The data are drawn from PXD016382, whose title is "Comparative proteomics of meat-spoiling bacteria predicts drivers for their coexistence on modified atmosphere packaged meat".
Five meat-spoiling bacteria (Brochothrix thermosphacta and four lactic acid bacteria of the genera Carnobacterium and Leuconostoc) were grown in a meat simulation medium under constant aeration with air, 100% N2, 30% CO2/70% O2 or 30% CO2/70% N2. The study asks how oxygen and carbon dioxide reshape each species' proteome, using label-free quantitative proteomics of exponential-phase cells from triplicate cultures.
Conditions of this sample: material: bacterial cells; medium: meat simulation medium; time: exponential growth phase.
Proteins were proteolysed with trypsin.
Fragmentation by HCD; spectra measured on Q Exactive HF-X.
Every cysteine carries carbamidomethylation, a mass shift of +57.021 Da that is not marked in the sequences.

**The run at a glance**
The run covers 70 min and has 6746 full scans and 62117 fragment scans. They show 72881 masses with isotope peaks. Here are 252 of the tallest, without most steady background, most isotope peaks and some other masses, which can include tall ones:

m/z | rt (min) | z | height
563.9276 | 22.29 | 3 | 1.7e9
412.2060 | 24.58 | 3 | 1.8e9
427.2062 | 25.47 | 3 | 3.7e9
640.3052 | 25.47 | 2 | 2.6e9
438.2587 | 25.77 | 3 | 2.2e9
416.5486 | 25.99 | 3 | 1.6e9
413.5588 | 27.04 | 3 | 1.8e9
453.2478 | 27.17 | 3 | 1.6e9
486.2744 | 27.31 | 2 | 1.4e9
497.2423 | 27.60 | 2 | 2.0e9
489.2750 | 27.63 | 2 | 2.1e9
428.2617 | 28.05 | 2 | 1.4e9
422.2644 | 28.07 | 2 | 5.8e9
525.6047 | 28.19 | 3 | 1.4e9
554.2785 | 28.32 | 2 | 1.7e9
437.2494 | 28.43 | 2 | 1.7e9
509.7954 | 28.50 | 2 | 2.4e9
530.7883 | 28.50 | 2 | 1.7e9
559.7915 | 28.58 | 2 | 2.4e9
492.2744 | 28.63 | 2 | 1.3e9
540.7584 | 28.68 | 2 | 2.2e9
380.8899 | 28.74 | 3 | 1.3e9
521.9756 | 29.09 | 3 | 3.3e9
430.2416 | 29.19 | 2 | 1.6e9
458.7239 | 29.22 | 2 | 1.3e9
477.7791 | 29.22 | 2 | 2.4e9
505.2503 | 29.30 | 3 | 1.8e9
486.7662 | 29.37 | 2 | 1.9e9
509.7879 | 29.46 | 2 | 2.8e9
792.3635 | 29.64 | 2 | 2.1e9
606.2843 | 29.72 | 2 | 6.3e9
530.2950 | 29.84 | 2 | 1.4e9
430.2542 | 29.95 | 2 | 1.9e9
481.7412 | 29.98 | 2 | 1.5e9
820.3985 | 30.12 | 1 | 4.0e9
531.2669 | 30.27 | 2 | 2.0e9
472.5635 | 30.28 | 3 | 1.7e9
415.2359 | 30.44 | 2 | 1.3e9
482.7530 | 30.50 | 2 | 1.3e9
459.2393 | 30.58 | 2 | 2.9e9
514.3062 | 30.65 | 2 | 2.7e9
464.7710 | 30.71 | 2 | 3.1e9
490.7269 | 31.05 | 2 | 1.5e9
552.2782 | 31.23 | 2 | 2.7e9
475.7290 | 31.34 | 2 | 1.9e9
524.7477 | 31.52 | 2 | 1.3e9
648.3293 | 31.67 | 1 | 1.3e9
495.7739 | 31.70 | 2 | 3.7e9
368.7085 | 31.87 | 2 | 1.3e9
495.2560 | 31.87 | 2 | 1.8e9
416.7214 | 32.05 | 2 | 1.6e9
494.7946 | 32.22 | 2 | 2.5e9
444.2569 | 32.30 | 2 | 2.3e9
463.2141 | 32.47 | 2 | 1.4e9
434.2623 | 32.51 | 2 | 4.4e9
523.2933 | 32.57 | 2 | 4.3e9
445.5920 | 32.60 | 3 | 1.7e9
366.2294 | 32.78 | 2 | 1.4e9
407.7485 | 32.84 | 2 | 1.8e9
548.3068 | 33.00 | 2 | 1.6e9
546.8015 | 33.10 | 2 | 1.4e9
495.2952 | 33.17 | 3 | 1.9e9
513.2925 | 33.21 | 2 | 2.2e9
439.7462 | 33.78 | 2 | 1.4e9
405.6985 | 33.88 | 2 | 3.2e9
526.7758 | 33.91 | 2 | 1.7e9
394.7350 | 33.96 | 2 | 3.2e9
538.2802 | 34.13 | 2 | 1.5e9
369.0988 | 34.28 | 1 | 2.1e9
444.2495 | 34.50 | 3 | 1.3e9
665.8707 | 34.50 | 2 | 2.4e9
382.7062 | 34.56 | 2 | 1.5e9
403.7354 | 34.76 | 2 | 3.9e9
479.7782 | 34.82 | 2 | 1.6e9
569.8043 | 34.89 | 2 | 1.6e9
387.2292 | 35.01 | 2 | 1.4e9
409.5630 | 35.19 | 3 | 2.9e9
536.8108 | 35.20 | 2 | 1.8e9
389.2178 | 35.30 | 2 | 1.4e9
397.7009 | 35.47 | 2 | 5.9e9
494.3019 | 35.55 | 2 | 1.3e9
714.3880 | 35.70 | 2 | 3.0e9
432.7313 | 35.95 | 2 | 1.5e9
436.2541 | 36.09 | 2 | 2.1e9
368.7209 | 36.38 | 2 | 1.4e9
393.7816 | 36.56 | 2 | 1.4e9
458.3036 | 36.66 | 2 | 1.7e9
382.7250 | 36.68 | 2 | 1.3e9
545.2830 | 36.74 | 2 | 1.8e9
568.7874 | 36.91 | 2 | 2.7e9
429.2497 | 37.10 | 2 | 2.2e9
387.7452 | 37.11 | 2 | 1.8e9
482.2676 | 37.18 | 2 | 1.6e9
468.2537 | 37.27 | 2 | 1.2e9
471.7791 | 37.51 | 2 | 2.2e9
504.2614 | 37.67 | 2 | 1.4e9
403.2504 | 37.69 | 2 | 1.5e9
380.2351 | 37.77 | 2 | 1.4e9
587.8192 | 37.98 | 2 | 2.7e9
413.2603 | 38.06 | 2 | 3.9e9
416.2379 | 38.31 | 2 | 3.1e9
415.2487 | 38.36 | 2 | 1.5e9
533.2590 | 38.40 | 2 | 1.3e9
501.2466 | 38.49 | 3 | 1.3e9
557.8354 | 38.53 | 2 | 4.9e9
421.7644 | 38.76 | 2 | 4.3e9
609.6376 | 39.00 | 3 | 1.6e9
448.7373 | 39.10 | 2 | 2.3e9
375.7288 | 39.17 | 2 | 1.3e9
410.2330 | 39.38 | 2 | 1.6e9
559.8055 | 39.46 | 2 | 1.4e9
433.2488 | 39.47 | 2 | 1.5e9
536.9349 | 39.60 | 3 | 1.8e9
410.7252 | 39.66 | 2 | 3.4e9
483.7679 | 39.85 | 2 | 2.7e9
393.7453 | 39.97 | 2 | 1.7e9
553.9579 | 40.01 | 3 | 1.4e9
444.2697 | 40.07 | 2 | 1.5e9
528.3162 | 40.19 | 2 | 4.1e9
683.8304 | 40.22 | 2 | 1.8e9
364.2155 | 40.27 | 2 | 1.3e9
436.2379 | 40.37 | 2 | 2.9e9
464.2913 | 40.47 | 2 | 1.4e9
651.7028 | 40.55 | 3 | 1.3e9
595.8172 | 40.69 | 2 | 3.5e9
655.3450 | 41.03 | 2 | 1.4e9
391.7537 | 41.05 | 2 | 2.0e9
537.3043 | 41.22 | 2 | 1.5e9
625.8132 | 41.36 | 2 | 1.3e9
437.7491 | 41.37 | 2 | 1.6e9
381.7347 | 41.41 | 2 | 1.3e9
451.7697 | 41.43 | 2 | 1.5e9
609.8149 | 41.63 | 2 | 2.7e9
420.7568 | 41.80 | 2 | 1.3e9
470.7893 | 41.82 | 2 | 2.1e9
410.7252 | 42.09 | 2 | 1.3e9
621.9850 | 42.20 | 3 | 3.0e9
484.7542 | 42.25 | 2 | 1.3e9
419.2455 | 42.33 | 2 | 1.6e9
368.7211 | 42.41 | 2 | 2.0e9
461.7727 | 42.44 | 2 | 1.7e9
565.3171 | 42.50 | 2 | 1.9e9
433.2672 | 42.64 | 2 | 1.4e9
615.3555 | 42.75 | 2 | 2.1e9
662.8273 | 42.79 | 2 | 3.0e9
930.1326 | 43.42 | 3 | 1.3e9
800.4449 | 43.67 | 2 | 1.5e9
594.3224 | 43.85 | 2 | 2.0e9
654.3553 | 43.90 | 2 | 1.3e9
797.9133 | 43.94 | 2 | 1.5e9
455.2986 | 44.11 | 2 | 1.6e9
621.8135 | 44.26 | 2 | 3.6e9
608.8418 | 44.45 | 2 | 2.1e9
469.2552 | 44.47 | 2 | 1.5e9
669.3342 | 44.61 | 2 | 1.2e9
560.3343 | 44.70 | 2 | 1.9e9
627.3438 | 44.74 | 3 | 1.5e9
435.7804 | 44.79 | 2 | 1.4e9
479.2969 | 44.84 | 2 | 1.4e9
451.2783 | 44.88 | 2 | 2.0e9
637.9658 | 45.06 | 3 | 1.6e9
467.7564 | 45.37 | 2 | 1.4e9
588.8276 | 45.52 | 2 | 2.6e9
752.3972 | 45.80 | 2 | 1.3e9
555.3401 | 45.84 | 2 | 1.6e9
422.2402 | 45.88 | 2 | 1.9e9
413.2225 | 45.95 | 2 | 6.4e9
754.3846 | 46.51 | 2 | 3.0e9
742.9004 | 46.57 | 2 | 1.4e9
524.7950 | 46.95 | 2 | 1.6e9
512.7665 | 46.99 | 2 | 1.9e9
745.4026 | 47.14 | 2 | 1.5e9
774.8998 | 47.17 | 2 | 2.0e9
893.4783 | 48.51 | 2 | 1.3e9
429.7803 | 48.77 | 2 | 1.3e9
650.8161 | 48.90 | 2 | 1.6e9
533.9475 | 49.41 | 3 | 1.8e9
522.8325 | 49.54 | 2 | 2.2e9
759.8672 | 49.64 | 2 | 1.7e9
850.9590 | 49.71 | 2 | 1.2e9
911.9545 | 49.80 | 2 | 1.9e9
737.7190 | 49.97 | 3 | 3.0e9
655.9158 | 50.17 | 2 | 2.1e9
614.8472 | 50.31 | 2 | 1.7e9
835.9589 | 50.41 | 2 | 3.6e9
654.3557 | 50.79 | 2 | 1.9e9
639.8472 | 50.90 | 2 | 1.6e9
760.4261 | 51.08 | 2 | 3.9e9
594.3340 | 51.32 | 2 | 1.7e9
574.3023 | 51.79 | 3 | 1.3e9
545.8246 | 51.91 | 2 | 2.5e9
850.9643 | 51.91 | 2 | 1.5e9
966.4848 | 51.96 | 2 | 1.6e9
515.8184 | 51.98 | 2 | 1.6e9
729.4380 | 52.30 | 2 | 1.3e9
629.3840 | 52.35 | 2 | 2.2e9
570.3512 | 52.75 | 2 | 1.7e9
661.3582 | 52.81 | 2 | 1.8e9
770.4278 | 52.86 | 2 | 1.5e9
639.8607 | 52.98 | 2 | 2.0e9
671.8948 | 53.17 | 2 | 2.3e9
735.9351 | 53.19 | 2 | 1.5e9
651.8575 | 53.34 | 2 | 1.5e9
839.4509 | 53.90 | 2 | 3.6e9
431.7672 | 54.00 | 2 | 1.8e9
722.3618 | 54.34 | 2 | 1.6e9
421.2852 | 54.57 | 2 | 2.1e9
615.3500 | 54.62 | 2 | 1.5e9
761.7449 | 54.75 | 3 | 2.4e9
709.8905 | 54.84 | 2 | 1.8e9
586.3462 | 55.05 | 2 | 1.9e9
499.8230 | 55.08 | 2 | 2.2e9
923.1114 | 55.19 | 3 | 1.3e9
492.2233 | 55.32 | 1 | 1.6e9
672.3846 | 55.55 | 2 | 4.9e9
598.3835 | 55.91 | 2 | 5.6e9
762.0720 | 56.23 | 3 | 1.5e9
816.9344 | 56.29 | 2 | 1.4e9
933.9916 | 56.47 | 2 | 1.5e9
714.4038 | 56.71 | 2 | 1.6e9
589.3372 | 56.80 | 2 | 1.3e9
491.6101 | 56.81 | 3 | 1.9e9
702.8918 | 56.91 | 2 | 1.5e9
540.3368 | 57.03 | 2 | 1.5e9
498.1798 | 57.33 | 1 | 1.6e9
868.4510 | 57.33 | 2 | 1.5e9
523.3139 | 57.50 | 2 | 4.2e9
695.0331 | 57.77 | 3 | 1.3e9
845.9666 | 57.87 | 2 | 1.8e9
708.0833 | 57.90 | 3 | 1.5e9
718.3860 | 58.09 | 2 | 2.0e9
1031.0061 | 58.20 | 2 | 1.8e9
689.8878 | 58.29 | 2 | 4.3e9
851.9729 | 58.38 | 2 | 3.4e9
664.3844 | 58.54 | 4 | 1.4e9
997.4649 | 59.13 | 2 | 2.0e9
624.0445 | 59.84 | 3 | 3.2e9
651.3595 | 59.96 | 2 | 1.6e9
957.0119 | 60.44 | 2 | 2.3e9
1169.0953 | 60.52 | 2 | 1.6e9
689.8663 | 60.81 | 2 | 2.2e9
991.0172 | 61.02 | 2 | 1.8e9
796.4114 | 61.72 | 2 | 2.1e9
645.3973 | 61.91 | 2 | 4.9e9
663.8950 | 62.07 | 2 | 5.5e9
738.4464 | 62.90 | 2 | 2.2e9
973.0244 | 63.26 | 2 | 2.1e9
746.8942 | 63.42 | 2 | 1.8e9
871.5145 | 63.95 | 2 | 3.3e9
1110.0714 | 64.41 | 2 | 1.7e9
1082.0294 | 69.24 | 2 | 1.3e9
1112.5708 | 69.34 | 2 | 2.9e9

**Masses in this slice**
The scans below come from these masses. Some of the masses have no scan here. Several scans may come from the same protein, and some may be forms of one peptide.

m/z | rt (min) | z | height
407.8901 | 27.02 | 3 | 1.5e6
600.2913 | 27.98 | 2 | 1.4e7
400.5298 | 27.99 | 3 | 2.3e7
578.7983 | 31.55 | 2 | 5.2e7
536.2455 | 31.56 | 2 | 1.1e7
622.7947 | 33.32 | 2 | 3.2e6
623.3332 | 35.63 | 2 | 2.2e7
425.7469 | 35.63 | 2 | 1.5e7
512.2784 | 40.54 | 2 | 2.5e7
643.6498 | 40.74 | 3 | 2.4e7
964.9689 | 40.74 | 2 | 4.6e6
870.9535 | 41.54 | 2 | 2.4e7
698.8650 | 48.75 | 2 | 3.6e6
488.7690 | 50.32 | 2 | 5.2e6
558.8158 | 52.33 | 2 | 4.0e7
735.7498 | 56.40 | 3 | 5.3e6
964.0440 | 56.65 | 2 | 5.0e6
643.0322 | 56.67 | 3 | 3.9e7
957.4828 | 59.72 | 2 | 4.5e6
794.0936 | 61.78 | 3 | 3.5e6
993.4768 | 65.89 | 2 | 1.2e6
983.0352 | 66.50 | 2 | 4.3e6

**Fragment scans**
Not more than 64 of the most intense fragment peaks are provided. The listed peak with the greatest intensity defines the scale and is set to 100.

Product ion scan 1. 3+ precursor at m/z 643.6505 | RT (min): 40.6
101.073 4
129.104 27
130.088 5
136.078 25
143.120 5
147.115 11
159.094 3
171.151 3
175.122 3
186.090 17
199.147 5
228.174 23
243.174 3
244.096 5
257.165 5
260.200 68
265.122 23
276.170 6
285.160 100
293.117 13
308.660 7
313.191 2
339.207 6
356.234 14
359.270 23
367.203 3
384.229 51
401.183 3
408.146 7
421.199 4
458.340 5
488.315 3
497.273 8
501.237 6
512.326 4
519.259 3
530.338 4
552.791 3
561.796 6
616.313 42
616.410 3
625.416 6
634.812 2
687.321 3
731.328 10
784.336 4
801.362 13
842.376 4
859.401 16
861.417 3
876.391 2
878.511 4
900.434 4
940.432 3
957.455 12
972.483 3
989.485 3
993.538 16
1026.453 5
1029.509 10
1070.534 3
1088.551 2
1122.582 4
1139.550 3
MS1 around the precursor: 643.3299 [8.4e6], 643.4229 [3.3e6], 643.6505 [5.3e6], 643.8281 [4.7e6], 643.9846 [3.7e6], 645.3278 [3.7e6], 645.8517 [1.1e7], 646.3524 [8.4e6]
Peaks accounted for: 175.122: y1, 276.170: y2, 519.259: y4, 616.313: y5, 308.660: y5^2+, 859.401: y7, 972.483: y8, 1029.509: y9, 501.237: b5, 687.321: b6, 801.362: b7, 401.183: b7^2+, 900.434: b8, 957.455: b9, 1070.534: b10, 842.376: y7-17, 421.199: y7-18^2+, 784.336: b7-17, 940.432: b9-17, 384.229: int(NVGI), 101.073: imm. Q, 159.094: imm. W
Ranked matches:
- KADADWNVGIQDPNETR	99%
Likely co-fragmented peptide: YEDFDKVELK [z=2] - 147.115: y1, 260.200: y2, 293.117: b2, 408.146: b3, 488.315: y4, 616.410: y5, 878.511: y7, 993.538: y8, 1026.453: b8, 1122.582: y9

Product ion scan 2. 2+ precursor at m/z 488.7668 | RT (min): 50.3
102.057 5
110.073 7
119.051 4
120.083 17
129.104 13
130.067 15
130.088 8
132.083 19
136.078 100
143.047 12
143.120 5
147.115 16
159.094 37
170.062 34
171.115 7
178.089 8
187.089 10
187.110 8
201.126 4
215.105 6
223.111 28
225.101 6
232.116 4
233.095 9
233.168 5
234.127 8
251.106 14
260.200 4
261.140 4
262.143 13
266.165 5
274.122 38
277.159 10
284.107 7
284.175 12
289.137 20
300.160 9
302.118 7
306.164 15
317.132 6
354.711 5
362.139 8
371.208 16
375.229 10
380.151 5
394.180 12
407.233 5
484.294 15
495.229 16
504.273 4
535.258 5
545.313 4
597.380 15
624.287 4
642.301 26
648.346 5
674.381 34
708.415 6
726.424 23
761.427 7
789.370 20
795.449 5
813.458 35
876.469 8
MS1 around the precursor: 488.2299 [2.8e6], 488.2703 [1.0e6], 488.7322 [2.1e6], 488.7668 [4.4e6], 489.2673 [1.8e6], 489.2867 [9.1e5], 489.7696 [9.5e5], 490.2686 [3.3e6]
Peaks accounted for: 147.115: y1, 260.200: y2, 484.294: y4, 597.380: y5, 726.424: y6, 813.458: y7, 407.233: y7^2+, 251.106: b2, 380.151: b3, 129.104: y1-18, 130.088: y1-17, 708.415: y6-18, 354.711: y6-18^2+, 795.449: y7-18, 233.095: b2-18, 362.139: b3-18, 223.111: a2, 102.057: imm. E, 110.073: imm. H, 136.078: imm. Y
Ranked matches:
- YSEISHLK	99%
Likely co-fragmented peptide: WFFTCSK [z=2] - 394.180: y3, 495.229: y4, 642.301: y5, 789.370: y6

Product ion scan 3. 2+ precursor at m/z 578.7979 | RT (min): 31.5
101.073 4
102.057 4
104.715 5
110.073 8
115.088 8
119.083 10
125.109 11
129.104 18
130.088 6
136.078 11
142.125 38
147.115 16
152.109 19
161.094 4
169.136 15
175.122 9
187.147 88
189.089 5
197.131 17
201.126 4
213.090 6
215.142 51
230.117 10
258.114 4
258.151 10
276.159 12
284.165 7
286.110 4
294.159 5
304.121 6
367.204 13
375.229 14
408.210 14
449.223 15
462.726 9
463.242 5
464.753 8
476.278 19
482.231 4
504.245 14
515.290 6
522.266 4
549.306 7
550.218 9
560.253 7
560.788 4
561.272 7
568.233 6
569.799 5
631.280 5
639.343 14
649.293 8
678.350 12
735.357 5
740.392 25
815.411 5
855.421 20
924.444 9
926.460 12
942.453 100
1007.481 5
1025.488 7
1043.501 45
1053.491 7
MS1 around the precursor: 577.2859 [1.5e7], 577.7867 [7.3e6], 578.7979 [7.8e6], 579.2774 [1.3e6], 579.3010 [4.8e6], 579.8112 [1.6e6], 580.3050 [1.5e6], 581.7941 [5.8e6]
Peaks accounted for: 147.115: y1, 276.159: y2, 375.229: y3, 476.278: y4, 639.343: y5, 740.392: y6, 855.421: y7, 942.453: y8, 1043.501: y9, 215.142: b2, 129.104: y1-18, 130.088: y1-17, 258.151: y2-18, 924.444: y8-18, 462.726: y8-18^2+, 1025.488: y9-18, 197.131: b2-18, 284.165: b3-18, 187.147: a2, 161.094: int(TS-28), 189.089: int(TS), 201.126: int(TV), 304.121: int(TSD), 102.057: imm. E, 136.078: imm. Y
Ranked matches:
- LTSDTYTVEK	99%

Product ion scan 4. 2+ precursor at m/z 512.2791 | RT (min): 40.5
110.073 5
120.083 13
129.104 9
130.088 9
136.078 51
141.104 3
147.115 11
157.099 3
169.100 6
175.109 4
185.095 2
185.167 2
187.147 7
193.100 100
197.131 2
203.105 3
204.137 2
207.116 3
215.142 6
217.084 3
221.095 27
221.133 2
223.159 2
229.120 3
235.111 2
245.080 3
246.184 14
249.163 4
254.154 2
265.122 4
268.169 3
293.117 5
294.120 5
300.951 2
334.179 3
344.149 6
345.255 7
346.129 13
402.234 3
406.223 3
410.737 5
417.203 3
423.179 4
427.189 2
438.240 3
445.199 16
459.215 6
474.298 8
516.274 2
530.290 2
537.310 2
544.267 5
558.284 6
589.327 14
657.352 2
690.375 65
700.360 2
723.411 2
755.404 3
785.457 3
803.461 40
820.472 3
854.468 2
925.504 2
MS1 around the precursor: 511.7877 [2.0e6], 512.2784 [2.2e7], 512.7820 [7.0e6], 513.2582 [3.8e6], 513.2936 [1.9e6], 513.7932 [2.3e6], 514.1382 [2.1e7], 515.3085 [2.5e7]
Peaks accounted for: 147.115: y1, 246.184: y2, 345.255: y3, 474.298: y4, 589.327: y5, 690.375: y6, 803.461: y7, 402.234: y7^2+, 221.095: b2, 334.179: b3, 129.104: y1-18, 130.088: y1-17, 785.457: y7-18, 193.100: a2, 187.147: int(IT-28), 197.131: int(IT-18), 215.142: int(IT), 217.084: int(TD), 229.120: int(EV), 245.080: int(DE), 344.149: int(DEV), 346.129: int(TDE), 445.199: int(TDEV), 459.215: int(ITDE), 136.078: imm. Y
Ranked matches:
- GYITDEVVK	99%

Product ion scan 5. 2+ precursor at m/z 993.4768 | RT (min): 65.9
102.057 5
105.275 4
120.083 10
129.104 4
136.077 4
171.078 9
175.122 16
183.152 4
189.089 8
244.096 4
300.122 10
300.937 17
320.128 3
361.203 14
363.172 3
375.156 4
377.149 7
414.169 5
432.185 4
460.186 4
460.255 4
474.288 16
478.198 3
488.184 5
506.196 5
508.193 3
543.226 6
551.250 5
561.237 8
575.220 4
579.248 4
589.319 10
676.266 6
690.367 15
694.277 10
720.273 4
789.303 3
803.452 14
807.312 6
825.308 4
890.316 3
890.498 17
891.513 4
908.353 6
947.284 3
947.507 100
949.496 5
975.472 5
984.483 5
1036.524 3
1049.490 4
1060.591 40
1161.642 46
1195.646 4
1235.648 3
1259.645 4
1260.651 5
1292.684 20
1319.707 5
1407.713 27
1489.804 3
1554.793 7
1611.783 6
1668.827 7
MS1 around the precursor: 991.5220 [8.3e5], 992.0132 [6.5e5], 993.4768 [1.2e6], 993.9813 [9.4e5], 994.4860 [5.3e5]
Peaks accounted for: 175.122: y1, 361.203: y2, 474.288: y3, 589.319: y4, 690.367: y5, 803.452: y6, 947.507: y8, 1060.591: y9, 1161.642: y10, 1292.684: y11, 1407.713: y12, 1554.793: y13, 1668.827: y15, 189.089: b2, 375.156: b4, 579.248: b6, 694.277: b7, 171.078: b2-18, 300.122: b3-18, 414.169: b5-18, 561.237: b6-18, 676.266: b7-18, 807.312: b8-18, 908.353: b9-18, 551.250: a6, 984.483: precursor-18^2+, 244.096: int(EGG), 320.128: int(GFD), 377.149: int(GGFD), 102.057: imm. E, 120.083: imm. F
Ranked matches:
- TSEGGFDMTIGSLTDLWR	99%

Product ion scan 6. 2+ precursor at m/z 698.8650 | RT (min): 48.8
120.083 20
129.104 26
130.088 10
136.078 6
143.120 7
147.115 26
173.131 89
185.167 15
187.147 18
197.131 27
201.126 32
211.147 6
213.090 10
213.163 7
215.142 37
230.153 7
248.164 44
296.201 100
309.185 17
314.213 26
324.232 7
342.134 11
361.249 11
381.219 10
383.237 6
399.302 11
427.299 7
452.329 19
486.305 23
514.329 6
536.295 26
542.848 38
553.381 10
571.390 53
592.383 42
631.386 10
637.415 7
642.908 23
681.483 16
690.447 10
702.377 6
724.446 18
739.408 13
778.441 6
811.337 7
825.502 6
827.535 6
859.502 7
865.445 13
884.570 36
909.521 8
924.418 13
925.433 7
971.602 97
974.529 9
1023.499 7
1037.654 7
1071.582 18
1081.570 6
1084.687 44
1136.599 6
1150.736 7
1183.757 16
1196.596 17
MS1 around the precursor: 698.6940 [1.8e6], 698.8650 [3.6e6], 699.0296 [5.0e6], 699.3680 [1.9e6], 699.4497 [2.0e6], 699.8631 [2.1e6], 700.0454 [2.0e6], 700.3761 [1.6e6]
Peaks accounted for: 147.115: y1, 381.219: y3, 739.408: y7, 909.521: y9, 1081.570: y11, 1196.596: y12, 201.126: b2, 129.104: y1-18, 130.088: y1-17, 173.131: a2, 120.083: imm. F
Ranked matches:
- SIDGDGLSTAVFSK	90%
Likely co-fragmented peptide: SFM[Oxidation]DKGELVPDEVTNGIVK [z=3] - 631.386: y6, 811.337: b7, 859.502: y8, 974.529: y9, 1023.499: b9, 1071.582: y10

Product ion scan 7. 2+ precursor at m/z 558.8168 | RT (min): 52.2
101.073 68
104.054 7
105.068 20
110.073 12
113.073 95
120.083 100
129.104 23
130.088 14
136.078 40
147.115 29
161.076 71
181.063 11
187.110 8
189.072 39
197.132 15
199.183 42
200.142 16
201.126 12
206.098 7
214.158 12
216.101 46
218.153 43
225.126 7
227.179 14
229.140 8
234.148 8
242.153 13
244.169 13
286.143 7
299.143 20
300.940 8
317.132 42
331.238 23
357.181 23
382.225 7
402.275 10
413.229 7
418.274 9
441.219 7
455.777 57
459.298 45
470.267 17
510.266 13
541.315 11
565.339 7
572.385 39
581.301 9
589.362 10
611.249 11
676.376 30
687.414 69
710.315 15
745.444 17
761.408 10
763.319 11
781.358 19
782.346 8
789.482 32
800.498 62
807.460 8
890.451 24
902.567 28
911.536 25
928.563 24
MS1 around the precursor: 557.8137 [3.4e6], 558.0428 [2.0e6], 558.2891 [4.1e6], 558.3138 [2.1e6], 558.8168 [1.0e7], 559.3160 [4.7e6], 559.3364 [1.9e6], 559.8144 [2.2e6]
Peaks accounted for: 147.115: y1, 218.153: y2, 331.238: y3, 402.275: y4, 459.298: y5, 572.385: y6, 687.414: y7, 800.498: y8, 928.563: y9, 189.072: b2, 317.132: b3, 129.104: y1-18, 130.088: y1-17, 200.142: y2-18, 201.126: y2-17, 911.536: y9-17, 455.777: y9-18^2+, 161.076: a2, 242.153: int(LGA), 286.143: int(DLG), 357.181: int(QLD), 470.267: int(QLDL), 101.073: imm. Q, 104.054: imm. M
Ranked matches:
- GMQLDLGAIAK	99%

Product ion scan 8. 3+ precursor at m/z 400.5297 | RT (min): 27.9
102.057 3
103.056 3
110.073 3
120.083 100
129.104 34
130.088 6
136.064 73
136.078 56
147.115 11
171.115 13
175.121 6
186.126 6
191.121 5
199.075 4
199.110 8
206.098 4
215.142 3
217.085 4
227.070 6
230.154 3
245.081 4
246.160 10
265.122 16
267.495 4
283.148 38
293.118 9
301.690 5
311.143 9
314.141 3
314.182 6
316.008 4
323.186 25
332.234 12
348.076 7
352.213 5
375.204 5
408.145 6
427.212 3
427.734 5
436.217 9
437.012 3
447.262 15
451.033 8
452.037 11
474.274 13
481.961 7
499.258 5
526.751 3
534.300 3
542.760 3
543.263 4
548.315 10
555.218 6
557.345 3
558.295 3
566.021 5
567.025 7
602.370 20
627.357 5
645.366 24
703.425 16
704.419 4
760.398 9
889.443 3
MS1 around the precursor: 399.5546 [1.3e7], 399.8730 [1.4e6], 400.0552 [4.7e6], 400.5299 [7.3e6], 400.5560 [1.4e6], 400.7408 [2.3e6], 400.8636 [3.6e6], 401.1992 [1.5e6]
Peaks accounted for: 147.115: y1, 332.234: y3, 447.262: y4, 548.315: y5, 645.366: y6, 323.186: y6^2+, 760.398: y7, 889.443: y8, 526.751: y9^2+, 311.143: b2, 555.218: b4, 129.104: y1-18, 130.088: y1-17, 627.357: y6-18, 314.182: y6-18^2+, 436.217: y8-18^2+, 283.148: a2, 171.115: int(PT-28), 186.126: int(GK), 199.075: int(TD-18), 199.110: int(PT), 217.085: int(TD), 227.070: int(ED-18), 245.081: int(ED), 265.122: int(YE-28), 293.118: int(YE), 314.141: int(DPT), 408.145: int(YED), 499.258: int(PTDGK), 102.057: imm. E, 120.083: imm. F, 136.078: imm. Y
Ranked matches:
- FYEDPTDGKK	99%

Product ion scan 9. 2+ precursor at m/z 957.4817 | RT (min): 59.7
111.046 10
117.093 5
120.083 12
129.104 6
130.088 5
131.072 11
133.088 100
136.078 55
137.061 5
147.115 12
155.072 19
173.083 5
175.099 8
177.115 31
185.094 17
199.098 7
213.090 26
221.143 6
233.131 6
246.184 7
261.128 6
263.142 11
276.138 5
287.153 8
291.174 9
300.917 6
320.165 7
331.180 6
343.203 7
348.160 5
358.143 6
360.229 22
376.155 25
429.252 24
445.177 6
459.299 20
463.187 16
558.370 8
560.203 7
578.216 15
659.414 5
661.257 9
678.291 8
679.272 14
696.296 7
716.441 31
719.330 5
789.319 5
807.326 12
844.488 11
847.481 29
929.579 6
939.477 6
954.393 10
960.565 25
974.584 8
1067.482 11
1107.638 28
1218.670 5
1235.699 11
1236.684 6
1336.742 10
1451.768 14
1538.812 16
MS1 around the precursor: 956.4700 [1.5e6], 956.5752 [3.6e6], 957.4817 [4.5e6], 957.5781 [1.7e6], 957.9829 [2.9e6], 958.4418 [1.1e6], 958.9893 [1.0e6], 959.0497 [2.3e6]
Peaks accounted for: 147.115: y1, 246.184: y2, 360.229: y3, 459.299: y4, 558.370: y5, 659.414: y6, 716.441: y7, 847.481: y8, 960.565: y9, 1107.638: y10, 1235.699: y11, 1336.742: y12, 1451.768: y13, 1538.812: y14, 213.090: b2, 376.155: b3, 463.187: b4, 578.216: b5, 679.272: b6, 807.326: b7, 954.393: b8, 1067.482: b9, 129.104: y1-18, 130.088: y1-17, 343.203: y3-17, 1218.670: y11-17, 358.143: b3-18, 445.177: b4-18, 560.203: b5-18, 661.257: b6-18, 789.319: b7-18, 185.094: a2, 348.160: a3, 233.131: int(PY-28), 261.128: int(PY), 276.138: int(QF), 120.083: imm. F, 136.078: imm. Y
Ranked matches:
- DPYSDTQFLMGTVVNVK	99%

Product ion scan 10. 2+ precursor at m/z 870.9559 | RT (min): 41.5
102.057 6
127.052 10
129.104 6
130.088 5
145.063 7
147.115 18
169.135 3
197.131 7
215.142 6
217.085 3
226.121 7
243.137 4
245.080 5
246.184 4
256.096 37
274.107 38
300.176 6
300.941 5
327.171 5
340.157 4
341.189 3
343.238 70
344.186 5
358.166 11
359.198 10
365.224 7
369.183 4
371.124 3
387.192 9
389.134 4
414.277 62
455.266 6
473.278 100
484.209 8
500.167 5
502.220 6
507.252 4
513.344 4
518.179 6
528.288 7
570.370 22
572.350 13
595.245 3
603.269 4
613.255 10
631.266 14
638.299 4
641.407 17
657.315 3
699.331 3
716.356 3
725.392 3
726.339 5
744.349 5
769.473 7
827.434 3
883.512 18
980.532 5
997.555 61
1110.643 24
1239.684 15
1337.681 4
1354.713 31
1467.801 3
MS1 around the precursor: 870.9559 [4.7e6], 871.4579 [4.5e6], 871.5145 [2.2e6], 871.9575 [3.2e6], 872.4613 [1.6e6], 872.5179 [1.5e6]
Peaks accounted for: 147.115: y1, 246.184: y2, 343.238: y3, 414.277: y4, 513.344: y5, 570.370: y6, 641.407: y7, 769.473: y8, 883.512: y9, 997.555: y10, 1110.643: y11, 1239.684: y12, 1354.713: y13, 1467.801: y14, 145.063: b2, 274.107: b3, 387.192: b4, 502.220: b5, 631.266: b6, 744.349: b7, 129.104: y1-18, 130.088: y1-17, 980.532: y10-17, 1337.681: y13-17, 725.392: y14-18^2+, 127.052: b2-18, 256.096: b3-18, 369.183: b4-18, 484.209: b5-18, 613.255: b6-18, 726.339: b7-18, 359.198: a4, 603.269: a6, 716.356: a7, 169.135: int(PV-28), 197.131: int(PV), 215.142: int(EI-28), 217.085: int(SE), 243.137: int(EI), 245.080: int(DE), 340.157: int(EID-18), 358.166: int(EID), 102.057: imm. E
Ranked matches:
- GSEIDEINNQAGVAPVK	99%

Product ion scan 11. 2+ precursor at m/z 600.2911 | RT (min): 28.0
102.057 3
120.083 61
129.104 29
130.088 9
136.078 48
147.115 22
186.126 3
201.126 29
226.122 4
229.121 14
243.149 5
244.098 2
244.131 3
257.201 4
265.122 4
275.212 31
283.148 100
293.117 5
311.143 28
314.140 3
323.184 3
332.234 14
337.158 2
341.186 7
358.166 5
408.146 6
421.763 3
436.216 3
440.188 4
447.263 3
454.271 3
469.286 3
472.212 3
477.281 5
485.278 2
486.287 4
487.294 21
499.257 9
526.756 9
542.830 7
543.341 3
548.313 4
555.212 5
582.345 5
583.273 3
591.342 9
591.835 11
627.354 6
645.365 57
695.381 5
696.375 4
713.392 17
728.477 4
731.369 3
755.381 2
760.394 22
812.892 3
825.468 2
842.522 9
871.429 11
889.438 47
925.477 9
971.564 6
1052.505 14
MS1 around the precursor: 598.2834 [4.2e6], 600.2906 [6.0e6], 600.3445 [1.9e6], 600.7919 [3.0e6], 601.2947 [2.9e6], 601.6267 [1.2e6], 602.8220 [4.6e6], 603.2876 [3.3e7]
The same neutral mass as scan 8, in a different charge state and at about the same time. The peaks in common include scan 8's y3, y4, y5, y6, y6^2+, y7, y8 and y9^2+.
Peaks accounted for: 147.115: y1, 275.212: y2, 332.234: y3, 447.263: y4, 548.313: y5, 645.365: y6, 323.184: y6^2+, 760.394: y7, 889.438: y8, 1052.505: y9, 526.756: y9^2+, 311.143: b2, 440.188: b3, 555.212: b4, 129.104: y1-18, 130.088: y1-17, 257.201: y2-18, 627.354: y6-18, 871.429: y8-18, 436.216: y8-18^2+, 283.148: a2, 186.126: int(GK), 265.122: int(YE-28), 293.117: int(YE), 314.140: int(DPT), 408.146: int(YED), 499.257: int(PTDGK), 102.057: imm. E, 120.083: imm. F, 136.078: imm. Y
Ranked matches:
- FYEDPTDGKK	99%

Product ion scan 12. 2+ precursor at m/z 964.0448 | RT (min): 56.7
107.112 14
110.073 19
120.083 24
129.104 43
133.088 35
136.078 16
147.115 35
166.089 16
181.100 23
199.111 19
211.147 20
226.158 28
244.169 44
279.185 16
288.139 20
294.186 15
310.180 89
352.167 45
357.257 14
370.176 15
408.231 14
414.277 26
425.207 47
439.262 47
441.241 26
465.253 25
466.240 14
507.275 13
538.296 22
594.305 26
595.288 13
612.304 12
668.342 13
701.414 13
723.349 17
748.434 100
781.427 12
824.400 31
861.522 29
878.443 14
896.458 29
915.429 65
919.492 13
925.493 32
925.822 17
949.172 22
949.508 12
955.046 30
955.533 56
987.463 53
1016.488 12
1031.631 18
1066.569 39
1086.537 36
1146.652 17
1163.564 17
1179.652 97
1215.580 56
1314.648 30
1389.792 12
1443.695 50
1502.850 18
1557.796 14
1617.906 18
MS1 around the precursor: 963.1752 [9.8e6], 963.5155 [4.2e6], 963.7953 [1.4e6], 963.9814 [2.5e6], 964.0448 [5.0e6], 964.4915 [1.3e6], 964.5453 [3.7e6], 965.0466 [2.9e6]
Peaks accounted for: 147.115: y1, 310.180: y2, 425.207: y3, 538.296: y4, 748.434: y6, 861.522: y7, 1031.631: y9, 1146.652: y10, 226.158: b2, 668.342: b6, 781.427: b7, 896.458: b8, 1066.569: b10, 1179.652: b11, 1389.792: b13, 1617.906: b15, 129.104: y1-18, 279.185: b3-18, 408.231: b4-17, 878.443: b8-18, 955.046: precursor-18^2+, 955.533: precursor-17^2+, 211.147: int(LP), 439.262: int(PLID), 136.078: imm. Y
Ranked matches:
- KPAQNEIDAVLPLIDYK	99%

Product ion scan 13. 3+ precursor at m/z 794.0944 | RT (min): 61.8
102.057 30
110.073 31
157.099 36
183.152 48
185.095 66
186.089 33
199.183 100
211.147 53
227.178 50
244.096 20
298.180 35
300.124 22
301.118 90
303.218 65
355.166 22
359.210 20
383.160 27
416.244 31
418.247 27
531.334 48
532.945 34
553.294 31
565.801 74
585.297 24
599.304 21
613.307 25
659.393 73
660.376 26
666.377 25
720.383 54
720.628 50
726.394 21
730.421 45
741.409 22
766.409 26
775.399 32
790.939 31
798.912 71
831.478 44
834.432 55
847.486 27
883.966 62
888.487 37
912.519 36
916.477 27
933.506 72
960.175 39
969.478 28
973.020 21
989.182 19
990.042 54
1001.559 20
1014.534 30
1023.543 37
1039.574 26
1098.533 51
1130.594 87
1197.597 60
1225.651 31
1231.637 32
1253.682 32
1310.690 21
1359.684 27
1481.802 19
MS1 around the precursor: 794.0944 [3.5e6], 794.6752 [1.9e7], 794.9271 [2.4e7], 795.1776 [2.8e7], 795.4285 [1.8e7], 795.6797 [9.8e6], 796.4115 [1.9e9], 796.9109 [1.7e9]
Peaks accounted for: 359.210: y3, 553.294: y5, 666.377: y6, 912.519: y8, 1253.682: y12, 1481.802: y14, 741.409: y14^2+, 790.939: y15^2+, 847.486: y16^2+, 186.089: b2, 301.118: b3, 383.160: b4-17, 110.073: imm. H
Ranked matches:
- ANDVDTAIVDLGGNIFVLGHSPR	99%

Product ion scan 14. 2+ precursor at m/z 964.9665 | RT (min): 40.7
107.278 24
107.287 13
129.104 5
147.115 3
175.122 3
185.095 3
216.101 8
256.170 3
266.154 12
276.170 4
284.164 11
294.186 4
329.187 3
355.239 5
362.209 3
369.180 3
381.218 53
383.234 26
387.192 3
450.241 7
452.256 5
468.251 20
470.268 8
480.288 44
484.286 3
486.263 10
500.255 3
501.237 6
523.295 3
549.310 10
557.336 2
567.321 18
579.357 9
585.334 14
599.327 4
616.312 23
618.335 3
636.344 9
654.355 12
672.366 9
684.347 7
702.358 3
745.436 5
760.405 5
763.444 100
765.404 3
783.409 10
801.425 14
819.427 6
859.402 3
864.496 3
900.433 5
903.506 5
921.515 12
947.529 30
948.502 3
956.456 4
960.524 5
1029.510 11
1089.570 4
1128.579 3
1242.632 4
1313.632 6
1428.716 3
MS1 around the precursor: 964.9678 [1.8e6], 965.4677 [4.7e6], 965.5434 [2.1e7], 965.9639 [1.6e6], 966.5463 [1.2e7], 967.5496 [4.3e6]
The same neutral mass as scan 1, in a different charge state and at about the same time. Recurring here: scan 1's b5, b8, y1, y2, y5, y7 and y9.
Peaks accounted for: 175.122: y1, 276.170: y2, 616.312: y5, 859.402: y7, 1029.510: y9, 1128.579: y10, 1242.632: y11, 1428.716: y12, 501.237: b5, 900.433: b8, 1313.632: b12, 369.180: b4-17, 956.456: precursor-17^2+
Ranked matches:
- KADADWNVGIQDPNETR	90%

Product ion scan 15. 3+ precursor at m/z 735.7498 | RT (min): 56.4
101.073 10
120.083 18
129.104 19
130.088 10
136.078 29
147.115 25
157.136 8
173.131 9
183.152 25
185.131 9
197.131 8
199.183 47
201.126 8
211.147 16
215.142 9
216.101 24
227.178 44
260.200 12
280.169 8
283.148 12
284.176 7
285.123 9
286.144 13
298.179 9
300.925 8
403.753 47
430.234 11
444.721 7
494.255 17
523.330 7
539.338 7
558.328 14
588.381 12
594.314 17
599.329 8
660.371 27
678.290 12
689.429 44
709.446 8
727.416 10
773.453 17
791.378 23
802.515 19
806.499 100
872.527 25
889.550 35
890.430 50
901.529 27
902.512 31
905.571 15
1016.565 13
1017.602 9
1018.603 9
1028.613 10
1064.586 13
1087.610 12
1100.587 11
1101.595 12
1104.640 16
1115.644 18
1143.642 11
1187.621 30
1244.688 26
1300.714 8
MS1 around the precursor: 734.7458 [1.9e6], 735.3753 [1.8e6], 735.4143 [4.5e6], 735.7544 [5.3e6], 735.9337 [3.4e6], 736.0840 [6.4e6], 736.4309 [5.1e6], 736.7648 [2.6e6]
Peaks accounted for: 147.115: y1, 260.200: y2, 588.381: y5, 689.429: y6, 802.515: y7, 889.550: y8, 1017.602: y9, 1104.640: y10, 678.290: b5, 791.378: b6, 494.255: b8^2+, 1100.587: b9, 1187.621: b10, 594.314: b10^2+, 129.104: y1-18, 130.088: y1-17, 872.527: y8-17, 1087.610: y10-17, 283.148: a2, 280.169: int(PIS-18), 298.179: int(PIS), 430.234: int(QSIT), 101.073: imm. Q, 120.083: imm. F, 136.078: imm. Y, 1018.603: y9 isotope, 1101.595: b9 isotope
Ranked matches:
- YFTEHIVPISQSITTNLIK with an M+1 precursor	98%

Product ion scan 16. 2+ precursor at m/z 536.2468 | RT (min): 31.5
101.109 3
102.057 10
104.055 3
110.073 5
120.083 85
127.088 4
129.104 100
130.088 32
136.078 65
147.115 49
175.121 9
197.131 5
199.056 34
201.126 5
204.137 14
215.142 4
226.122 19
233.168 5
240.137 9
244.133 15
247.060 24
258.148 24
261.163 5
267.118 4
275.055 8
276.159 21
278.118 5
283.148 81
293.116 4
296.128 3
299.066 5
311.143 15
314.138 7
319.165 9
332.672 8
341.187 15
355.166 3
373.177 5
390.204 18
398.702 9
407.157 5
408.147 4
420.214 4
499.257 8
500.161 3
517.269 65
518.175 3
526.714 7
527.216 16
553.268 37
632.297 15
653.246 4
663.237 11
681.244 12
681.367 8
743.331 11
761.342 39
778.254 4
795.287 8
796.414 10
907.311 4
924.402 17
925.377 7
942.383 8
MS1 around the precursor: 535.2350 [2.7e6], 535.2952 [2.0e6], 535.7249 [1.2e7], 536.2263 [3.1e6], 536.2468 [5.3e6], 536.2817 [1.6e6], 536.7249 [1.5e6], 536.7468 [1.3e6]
Relative to scan 8, this peptide measures about 128.09 Da lighter. Shared peaks include scan 8's b2 and y1. Moved by the same mass: that scan's y4 to 319.165 (y3 here), y6 to 517.269 (y5 here), y7 to 632.297 (y6 here), y8 to 761.342 (y7 here).
Peaks accounted for: 147.115: y1, 204.137: y2, 319.165: y3, 420.214: y4, 517.269: y5, 632.297: y6, 761.342: y7, 924.402: y8, 311.143: b2, 925.377: b8, 129.104: y1-18, 130.088: y1-17, 499.257: y5-18, 743.331: y7-18, 283.148: a2, 293.116: int(YE), 296.128: int(DPT-18), 314.138: int(DPT), 408.147: int(YED), 101.109: imm. K, 102.057: imm. E, 120.083: imm. F, 136.078: imm. Y
Ranked matches:
- FYEDPTDGK	90%

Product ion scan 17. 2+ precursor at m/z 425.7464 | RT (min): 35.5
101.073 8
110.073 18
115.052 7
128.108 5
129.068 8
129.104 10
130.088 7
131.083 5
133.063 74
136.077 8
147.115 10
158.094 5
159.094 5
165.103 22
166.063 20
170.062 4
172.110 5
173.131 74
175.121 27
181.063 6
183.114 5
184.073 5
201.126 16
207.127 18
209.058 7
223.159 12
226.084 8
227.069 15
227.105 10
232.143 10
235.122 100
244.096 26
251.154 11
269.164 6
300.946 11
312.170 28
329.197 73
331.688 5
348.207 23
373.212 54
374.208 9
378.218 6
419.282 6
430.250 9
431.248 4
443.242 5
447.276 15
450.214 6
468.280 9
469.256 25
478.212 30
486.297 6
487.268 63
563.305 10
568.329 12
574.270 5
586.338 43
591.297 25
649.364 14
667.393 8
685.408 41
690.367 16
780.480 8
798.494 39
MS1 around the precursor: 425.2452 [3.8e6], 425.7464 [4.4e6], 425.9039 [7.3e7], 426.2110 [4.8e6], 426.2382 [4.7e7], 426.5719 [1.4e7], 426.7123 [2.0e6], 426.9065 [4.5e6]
Peaks accounted for: 147.115: y1, 373.212: y3, 486.297: y4, 649.364: y5, 201.126: b2, 129.104: y1-18, 130.088: y1-17, 183.114: b2-18, 173.131: a2, 136.077: imm. Y
Ranked matches:
- TVYLPEK with an M+1 precursor	60%

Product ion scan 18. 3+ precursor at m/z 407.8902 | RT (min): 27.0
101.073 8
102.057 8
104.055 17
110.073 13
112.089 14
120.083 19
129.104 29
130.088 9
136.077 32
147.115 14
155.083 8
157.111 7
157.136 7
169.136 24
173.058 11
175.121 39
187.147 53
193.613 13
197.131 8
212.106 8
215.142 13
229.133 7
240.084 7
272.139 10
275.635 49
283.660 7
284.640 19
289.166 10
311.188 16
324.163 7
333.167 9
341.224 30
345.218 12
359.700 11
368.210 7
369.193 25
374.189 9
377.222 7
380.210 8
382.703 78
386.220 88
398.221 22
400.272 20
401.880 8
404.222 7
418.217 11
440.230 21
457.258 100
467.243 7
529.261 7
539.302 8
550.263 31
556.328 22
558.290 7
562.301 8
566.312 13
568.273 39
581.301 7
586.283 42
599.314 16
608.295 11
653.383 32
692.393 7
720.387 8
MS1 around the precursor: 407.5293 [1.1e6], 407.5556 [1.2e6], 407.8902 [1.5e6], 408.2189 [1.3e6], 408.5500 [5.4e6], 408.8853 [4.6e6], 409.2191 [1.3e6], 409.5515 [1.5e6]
Peaks accounted for: no ion series assigned
Ranked matches: no peptide assigned

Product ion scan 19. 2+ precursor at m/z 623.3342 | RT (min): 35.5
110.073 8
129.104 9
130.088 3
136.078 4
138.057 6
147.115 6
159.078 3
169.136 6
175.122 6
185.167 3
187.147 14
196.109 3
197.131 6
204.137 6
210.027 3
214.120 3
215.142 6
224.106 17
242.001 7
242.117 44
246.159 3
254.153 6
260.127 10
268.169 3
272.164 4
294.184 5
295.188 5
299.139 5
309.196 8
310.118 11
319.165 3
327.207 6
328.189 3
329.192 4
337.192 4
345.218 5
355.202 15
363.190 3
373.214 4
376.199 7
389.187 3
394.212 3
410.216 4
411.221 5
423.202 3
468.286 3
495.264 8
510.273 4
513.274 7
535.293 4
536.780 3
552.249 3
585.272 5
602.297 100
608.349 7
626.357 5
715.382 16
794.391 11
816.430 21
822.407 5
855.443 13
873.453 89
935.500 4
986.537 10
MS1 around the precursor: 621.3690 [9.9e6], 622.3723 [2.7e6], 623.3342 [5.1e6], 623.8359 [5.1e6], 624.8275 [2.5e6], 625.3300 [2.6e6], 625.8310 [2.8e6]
Peaks accounted for: 175.122: y1, 376.199: y3, 602.297: y5, 715.382: y6, 816.430: y7, 873.453: y8, 986.537: y9, 159.078: b2, 260.127: b3, 373.214: b4, 585.272: y5-17, 855.443: y8-18, 535.293: y10-18^2+, 242.117: b3-18, 355.202: b4-18, 513.274: b6-18, 626.357: b7-18, 345.218: a4, 187.147: int(TI-28), 197.131: int(TI-18), 215.142: int(TI), 254.153: int(TIG-18), 272.164: int(TIG)
Ranked matches:
- GTTIGTIPESNR	99%

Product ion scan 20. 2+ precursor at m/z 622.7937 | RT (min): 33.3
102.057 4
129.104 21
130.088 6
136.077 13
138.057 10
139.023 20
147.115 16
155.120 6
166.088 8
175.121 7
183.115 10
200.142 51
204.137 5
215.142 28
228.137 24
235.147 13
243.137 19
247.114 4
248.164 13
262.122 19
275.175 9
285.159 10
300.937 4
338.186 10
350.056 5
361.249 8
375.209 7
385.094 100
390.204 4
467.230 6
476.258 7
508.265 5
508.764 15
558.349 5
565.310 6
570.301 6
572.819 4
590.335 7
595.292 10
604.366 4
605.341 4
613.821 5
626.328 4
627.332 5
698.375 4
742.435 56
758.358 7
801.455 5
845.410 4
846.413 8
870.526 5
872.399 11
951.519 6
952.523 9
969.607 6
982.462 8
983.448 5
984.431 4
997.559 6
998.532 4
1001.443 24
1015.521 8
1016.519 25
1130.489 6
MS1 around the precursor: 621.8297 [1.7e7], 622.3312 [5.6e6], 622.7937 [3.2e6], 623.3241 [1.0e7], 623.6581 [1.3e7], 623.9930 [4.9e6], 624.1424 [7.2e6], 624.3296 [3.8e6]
Peaks accounted for: 175.121: y1, 338.186: y2, 467.230: y3, 595.292: y4, 758.358: y5, 872.399: y6, 1001.443: y7, 1130.489: y8, 243.137: b2, 215.142: a2, 102.057: imm. E, 136.077: imm. Y
Ranked matches:
- LEENYQEYR with an M+1 precursor	99%

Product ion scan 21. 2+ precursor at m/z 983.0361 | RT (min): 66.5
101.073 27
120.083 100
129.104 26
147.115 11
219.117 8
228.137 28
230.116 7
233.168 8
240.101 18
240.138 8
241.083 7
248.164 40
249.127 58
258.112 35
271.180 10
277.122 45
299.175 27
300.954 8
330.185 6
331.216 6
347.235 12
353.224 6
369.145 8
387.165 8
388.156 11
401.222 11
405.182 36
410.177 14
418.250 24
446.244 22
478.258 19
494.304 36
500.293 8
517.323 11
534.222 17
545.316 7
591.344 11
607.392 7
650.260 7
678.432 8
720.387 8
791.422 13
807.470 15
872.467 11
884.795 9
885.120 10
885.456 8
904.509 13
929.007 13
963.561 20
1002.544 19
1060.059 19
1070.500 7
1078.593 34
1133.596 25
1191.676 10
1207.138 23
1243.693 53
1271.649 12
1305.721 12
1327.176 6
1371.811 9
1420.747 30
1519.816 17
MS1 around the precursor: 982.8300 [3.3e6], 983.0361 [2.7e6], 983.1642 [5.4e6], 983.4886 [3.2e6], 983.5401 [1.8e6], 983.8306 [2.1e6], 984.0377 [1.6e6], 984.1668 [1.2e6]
Peaks accounted for: 147.115: y1, 248.164: y2, 347.235: y3, 494.304: y4, 607.392: y5, 678.432: y6, 807.470: y7, 963.561: y9, 1078.593: y10, 1191.676: y11, 1305.721: y12, 1420.747: y13, 1519.816: y14, 228.137: b3, 299.175: b4, 446.244: b5, 545.316: b6, 129.104: y1-18, 271.180: a4, 418.250: a5, 517.323: a6, 120.083: imm. F
Ranked matches:
- GGLAFVDNLDGVEAIFVTK	99%
Likely co-fragmented peptide: FEQEFFDFLDQEKPEILAEITETK [z=3] - 277.122: b2, 405.182: b3, 478.258: y4, 534.222: b4, 591.344: y5, 720.387: y6, 791.422: y7, 904.509: y8, 1243.693: y11

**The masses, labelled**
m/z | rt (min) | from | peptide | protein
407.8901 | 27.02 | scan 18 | unknown | -
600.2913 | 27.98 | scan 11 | FYEDPTDGKK | FAD:protein FMN transferase (A0A7Z8D0H8)
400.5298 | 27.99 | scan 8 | FYEDPTDGKK | FAD:protein FMN transferase (A0A7Z8D0H8)
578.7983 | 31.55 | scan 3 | LTSDTYTVEK | FAD:protein FMN transferase (A0A7Z8D0H8)
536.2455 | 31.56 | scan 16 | FYEDPTDGK | FAD:protein FMN transferase (A0A7Z8D0H8)
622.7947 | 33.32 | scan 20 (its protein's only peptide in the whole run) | LEENYQEYR with an M+1 precursor | Sensor histidine kinase NatK-like C-terminal domain-containing protein (A0A5F0N0J1) (rests on one peptide)
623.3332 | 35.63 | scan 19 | GTTIGTIPESNR | FAD:protein FMN transferase (A0A7Z8D0H8)
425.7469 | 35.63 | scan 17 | TVYLPEK with an M+1 precursor (uncertain) | FAD:protein FMN transferase (A0A7Z8D0H8), if the peptide is right
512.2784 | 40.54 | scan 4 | GYITDEVVK | FAD:protein FMN transferase (A0A7Z8D0H8)
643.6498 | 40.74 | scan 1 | KADADWNVGIQDPNETR | FAD:protein FMN transferase (A0A7Z8D0H8)
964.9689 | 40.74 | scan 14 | KADADWNVGIQDPNETR | FAD:protein FMN transferase (A0A7Z8D0H8)
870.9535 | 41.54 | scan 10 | GSEIDEINNQAGVAPVK | FAD:protein FMN transferase (A0A7Z8D0H8)
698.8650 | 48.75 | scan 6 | SIDGDGLSTAVFSK | FAD:protein FMN transferase (A0A7Z8D0H8)
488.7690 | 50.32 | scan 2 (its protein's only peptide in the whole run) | YSEISHLK | Tyrosine-type recombinase/integrase (A0AAW9K658) (rests on one peptide)
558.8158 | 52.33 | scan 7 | GMQLDLGAIAK | FAD:protein FMN transferase (A0A7Z8D0H8)
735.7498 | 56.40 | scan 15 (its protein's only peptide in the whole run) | YFTEHIVPISQSITTNLIK with an M+1 precursor | Sensor histidine kinase NatK-like C-terminal domain-containing protein (A0A5F0N0J1) (rests on one peptide)
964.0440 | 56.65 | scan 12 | KPAQNEIDAVLPLIDYK | FAD:protein FMN transferase (A0A7Z8D0H8)
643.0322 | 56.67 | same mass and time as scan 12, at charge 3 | KPAQNEIDAVLPLIDYK | FAD:protein FMN transferase (A0A7Z8D0H8)
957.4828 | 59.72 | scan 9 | DPYSDTQFLMGTVVNVK | FAD:protein FMN transferase (A0A7Z8D0H8)
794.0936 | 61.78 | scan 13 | ANDVDTAIVDLGGNIFVLGHSPR | FAD:protein FMN transferase (A0A7Z8D0H8)
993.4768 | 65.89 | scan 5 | TSEGGFDMTIGSLTDLWR | FAD:protein FMN transferase (A0A7Z8D0H8)
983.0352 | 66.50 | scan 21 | GGLAFVDNLDGVEAIFVTK | FAD:protein FMN transferase (A0A7Z8D0H8)

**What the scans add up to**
- Scans 1, 3, 4, 5, 6, 7, 8, 9, 10, 11, 12, 13, 14, 16, 19 and 21: 14 peptides of FAD:protein FMN transferase (CKN69_03475, A0A7Z8D0H8). These scans cover residues 36-52, 82-98, 116-133, 141-157, 174-193, 197-248, 259-268, 295-308, 312-330 and 346-355 of its 360 residues. Scan 17 may belong here too.
- Scans 15 and 20: 2 peptides of Sensor histidine kinase NatK-like C-terminal domain-containing protein (CKN69_12945, A0A5F0N0J1). These scans cover residues 239-247 and 275-293 of its 446 residues.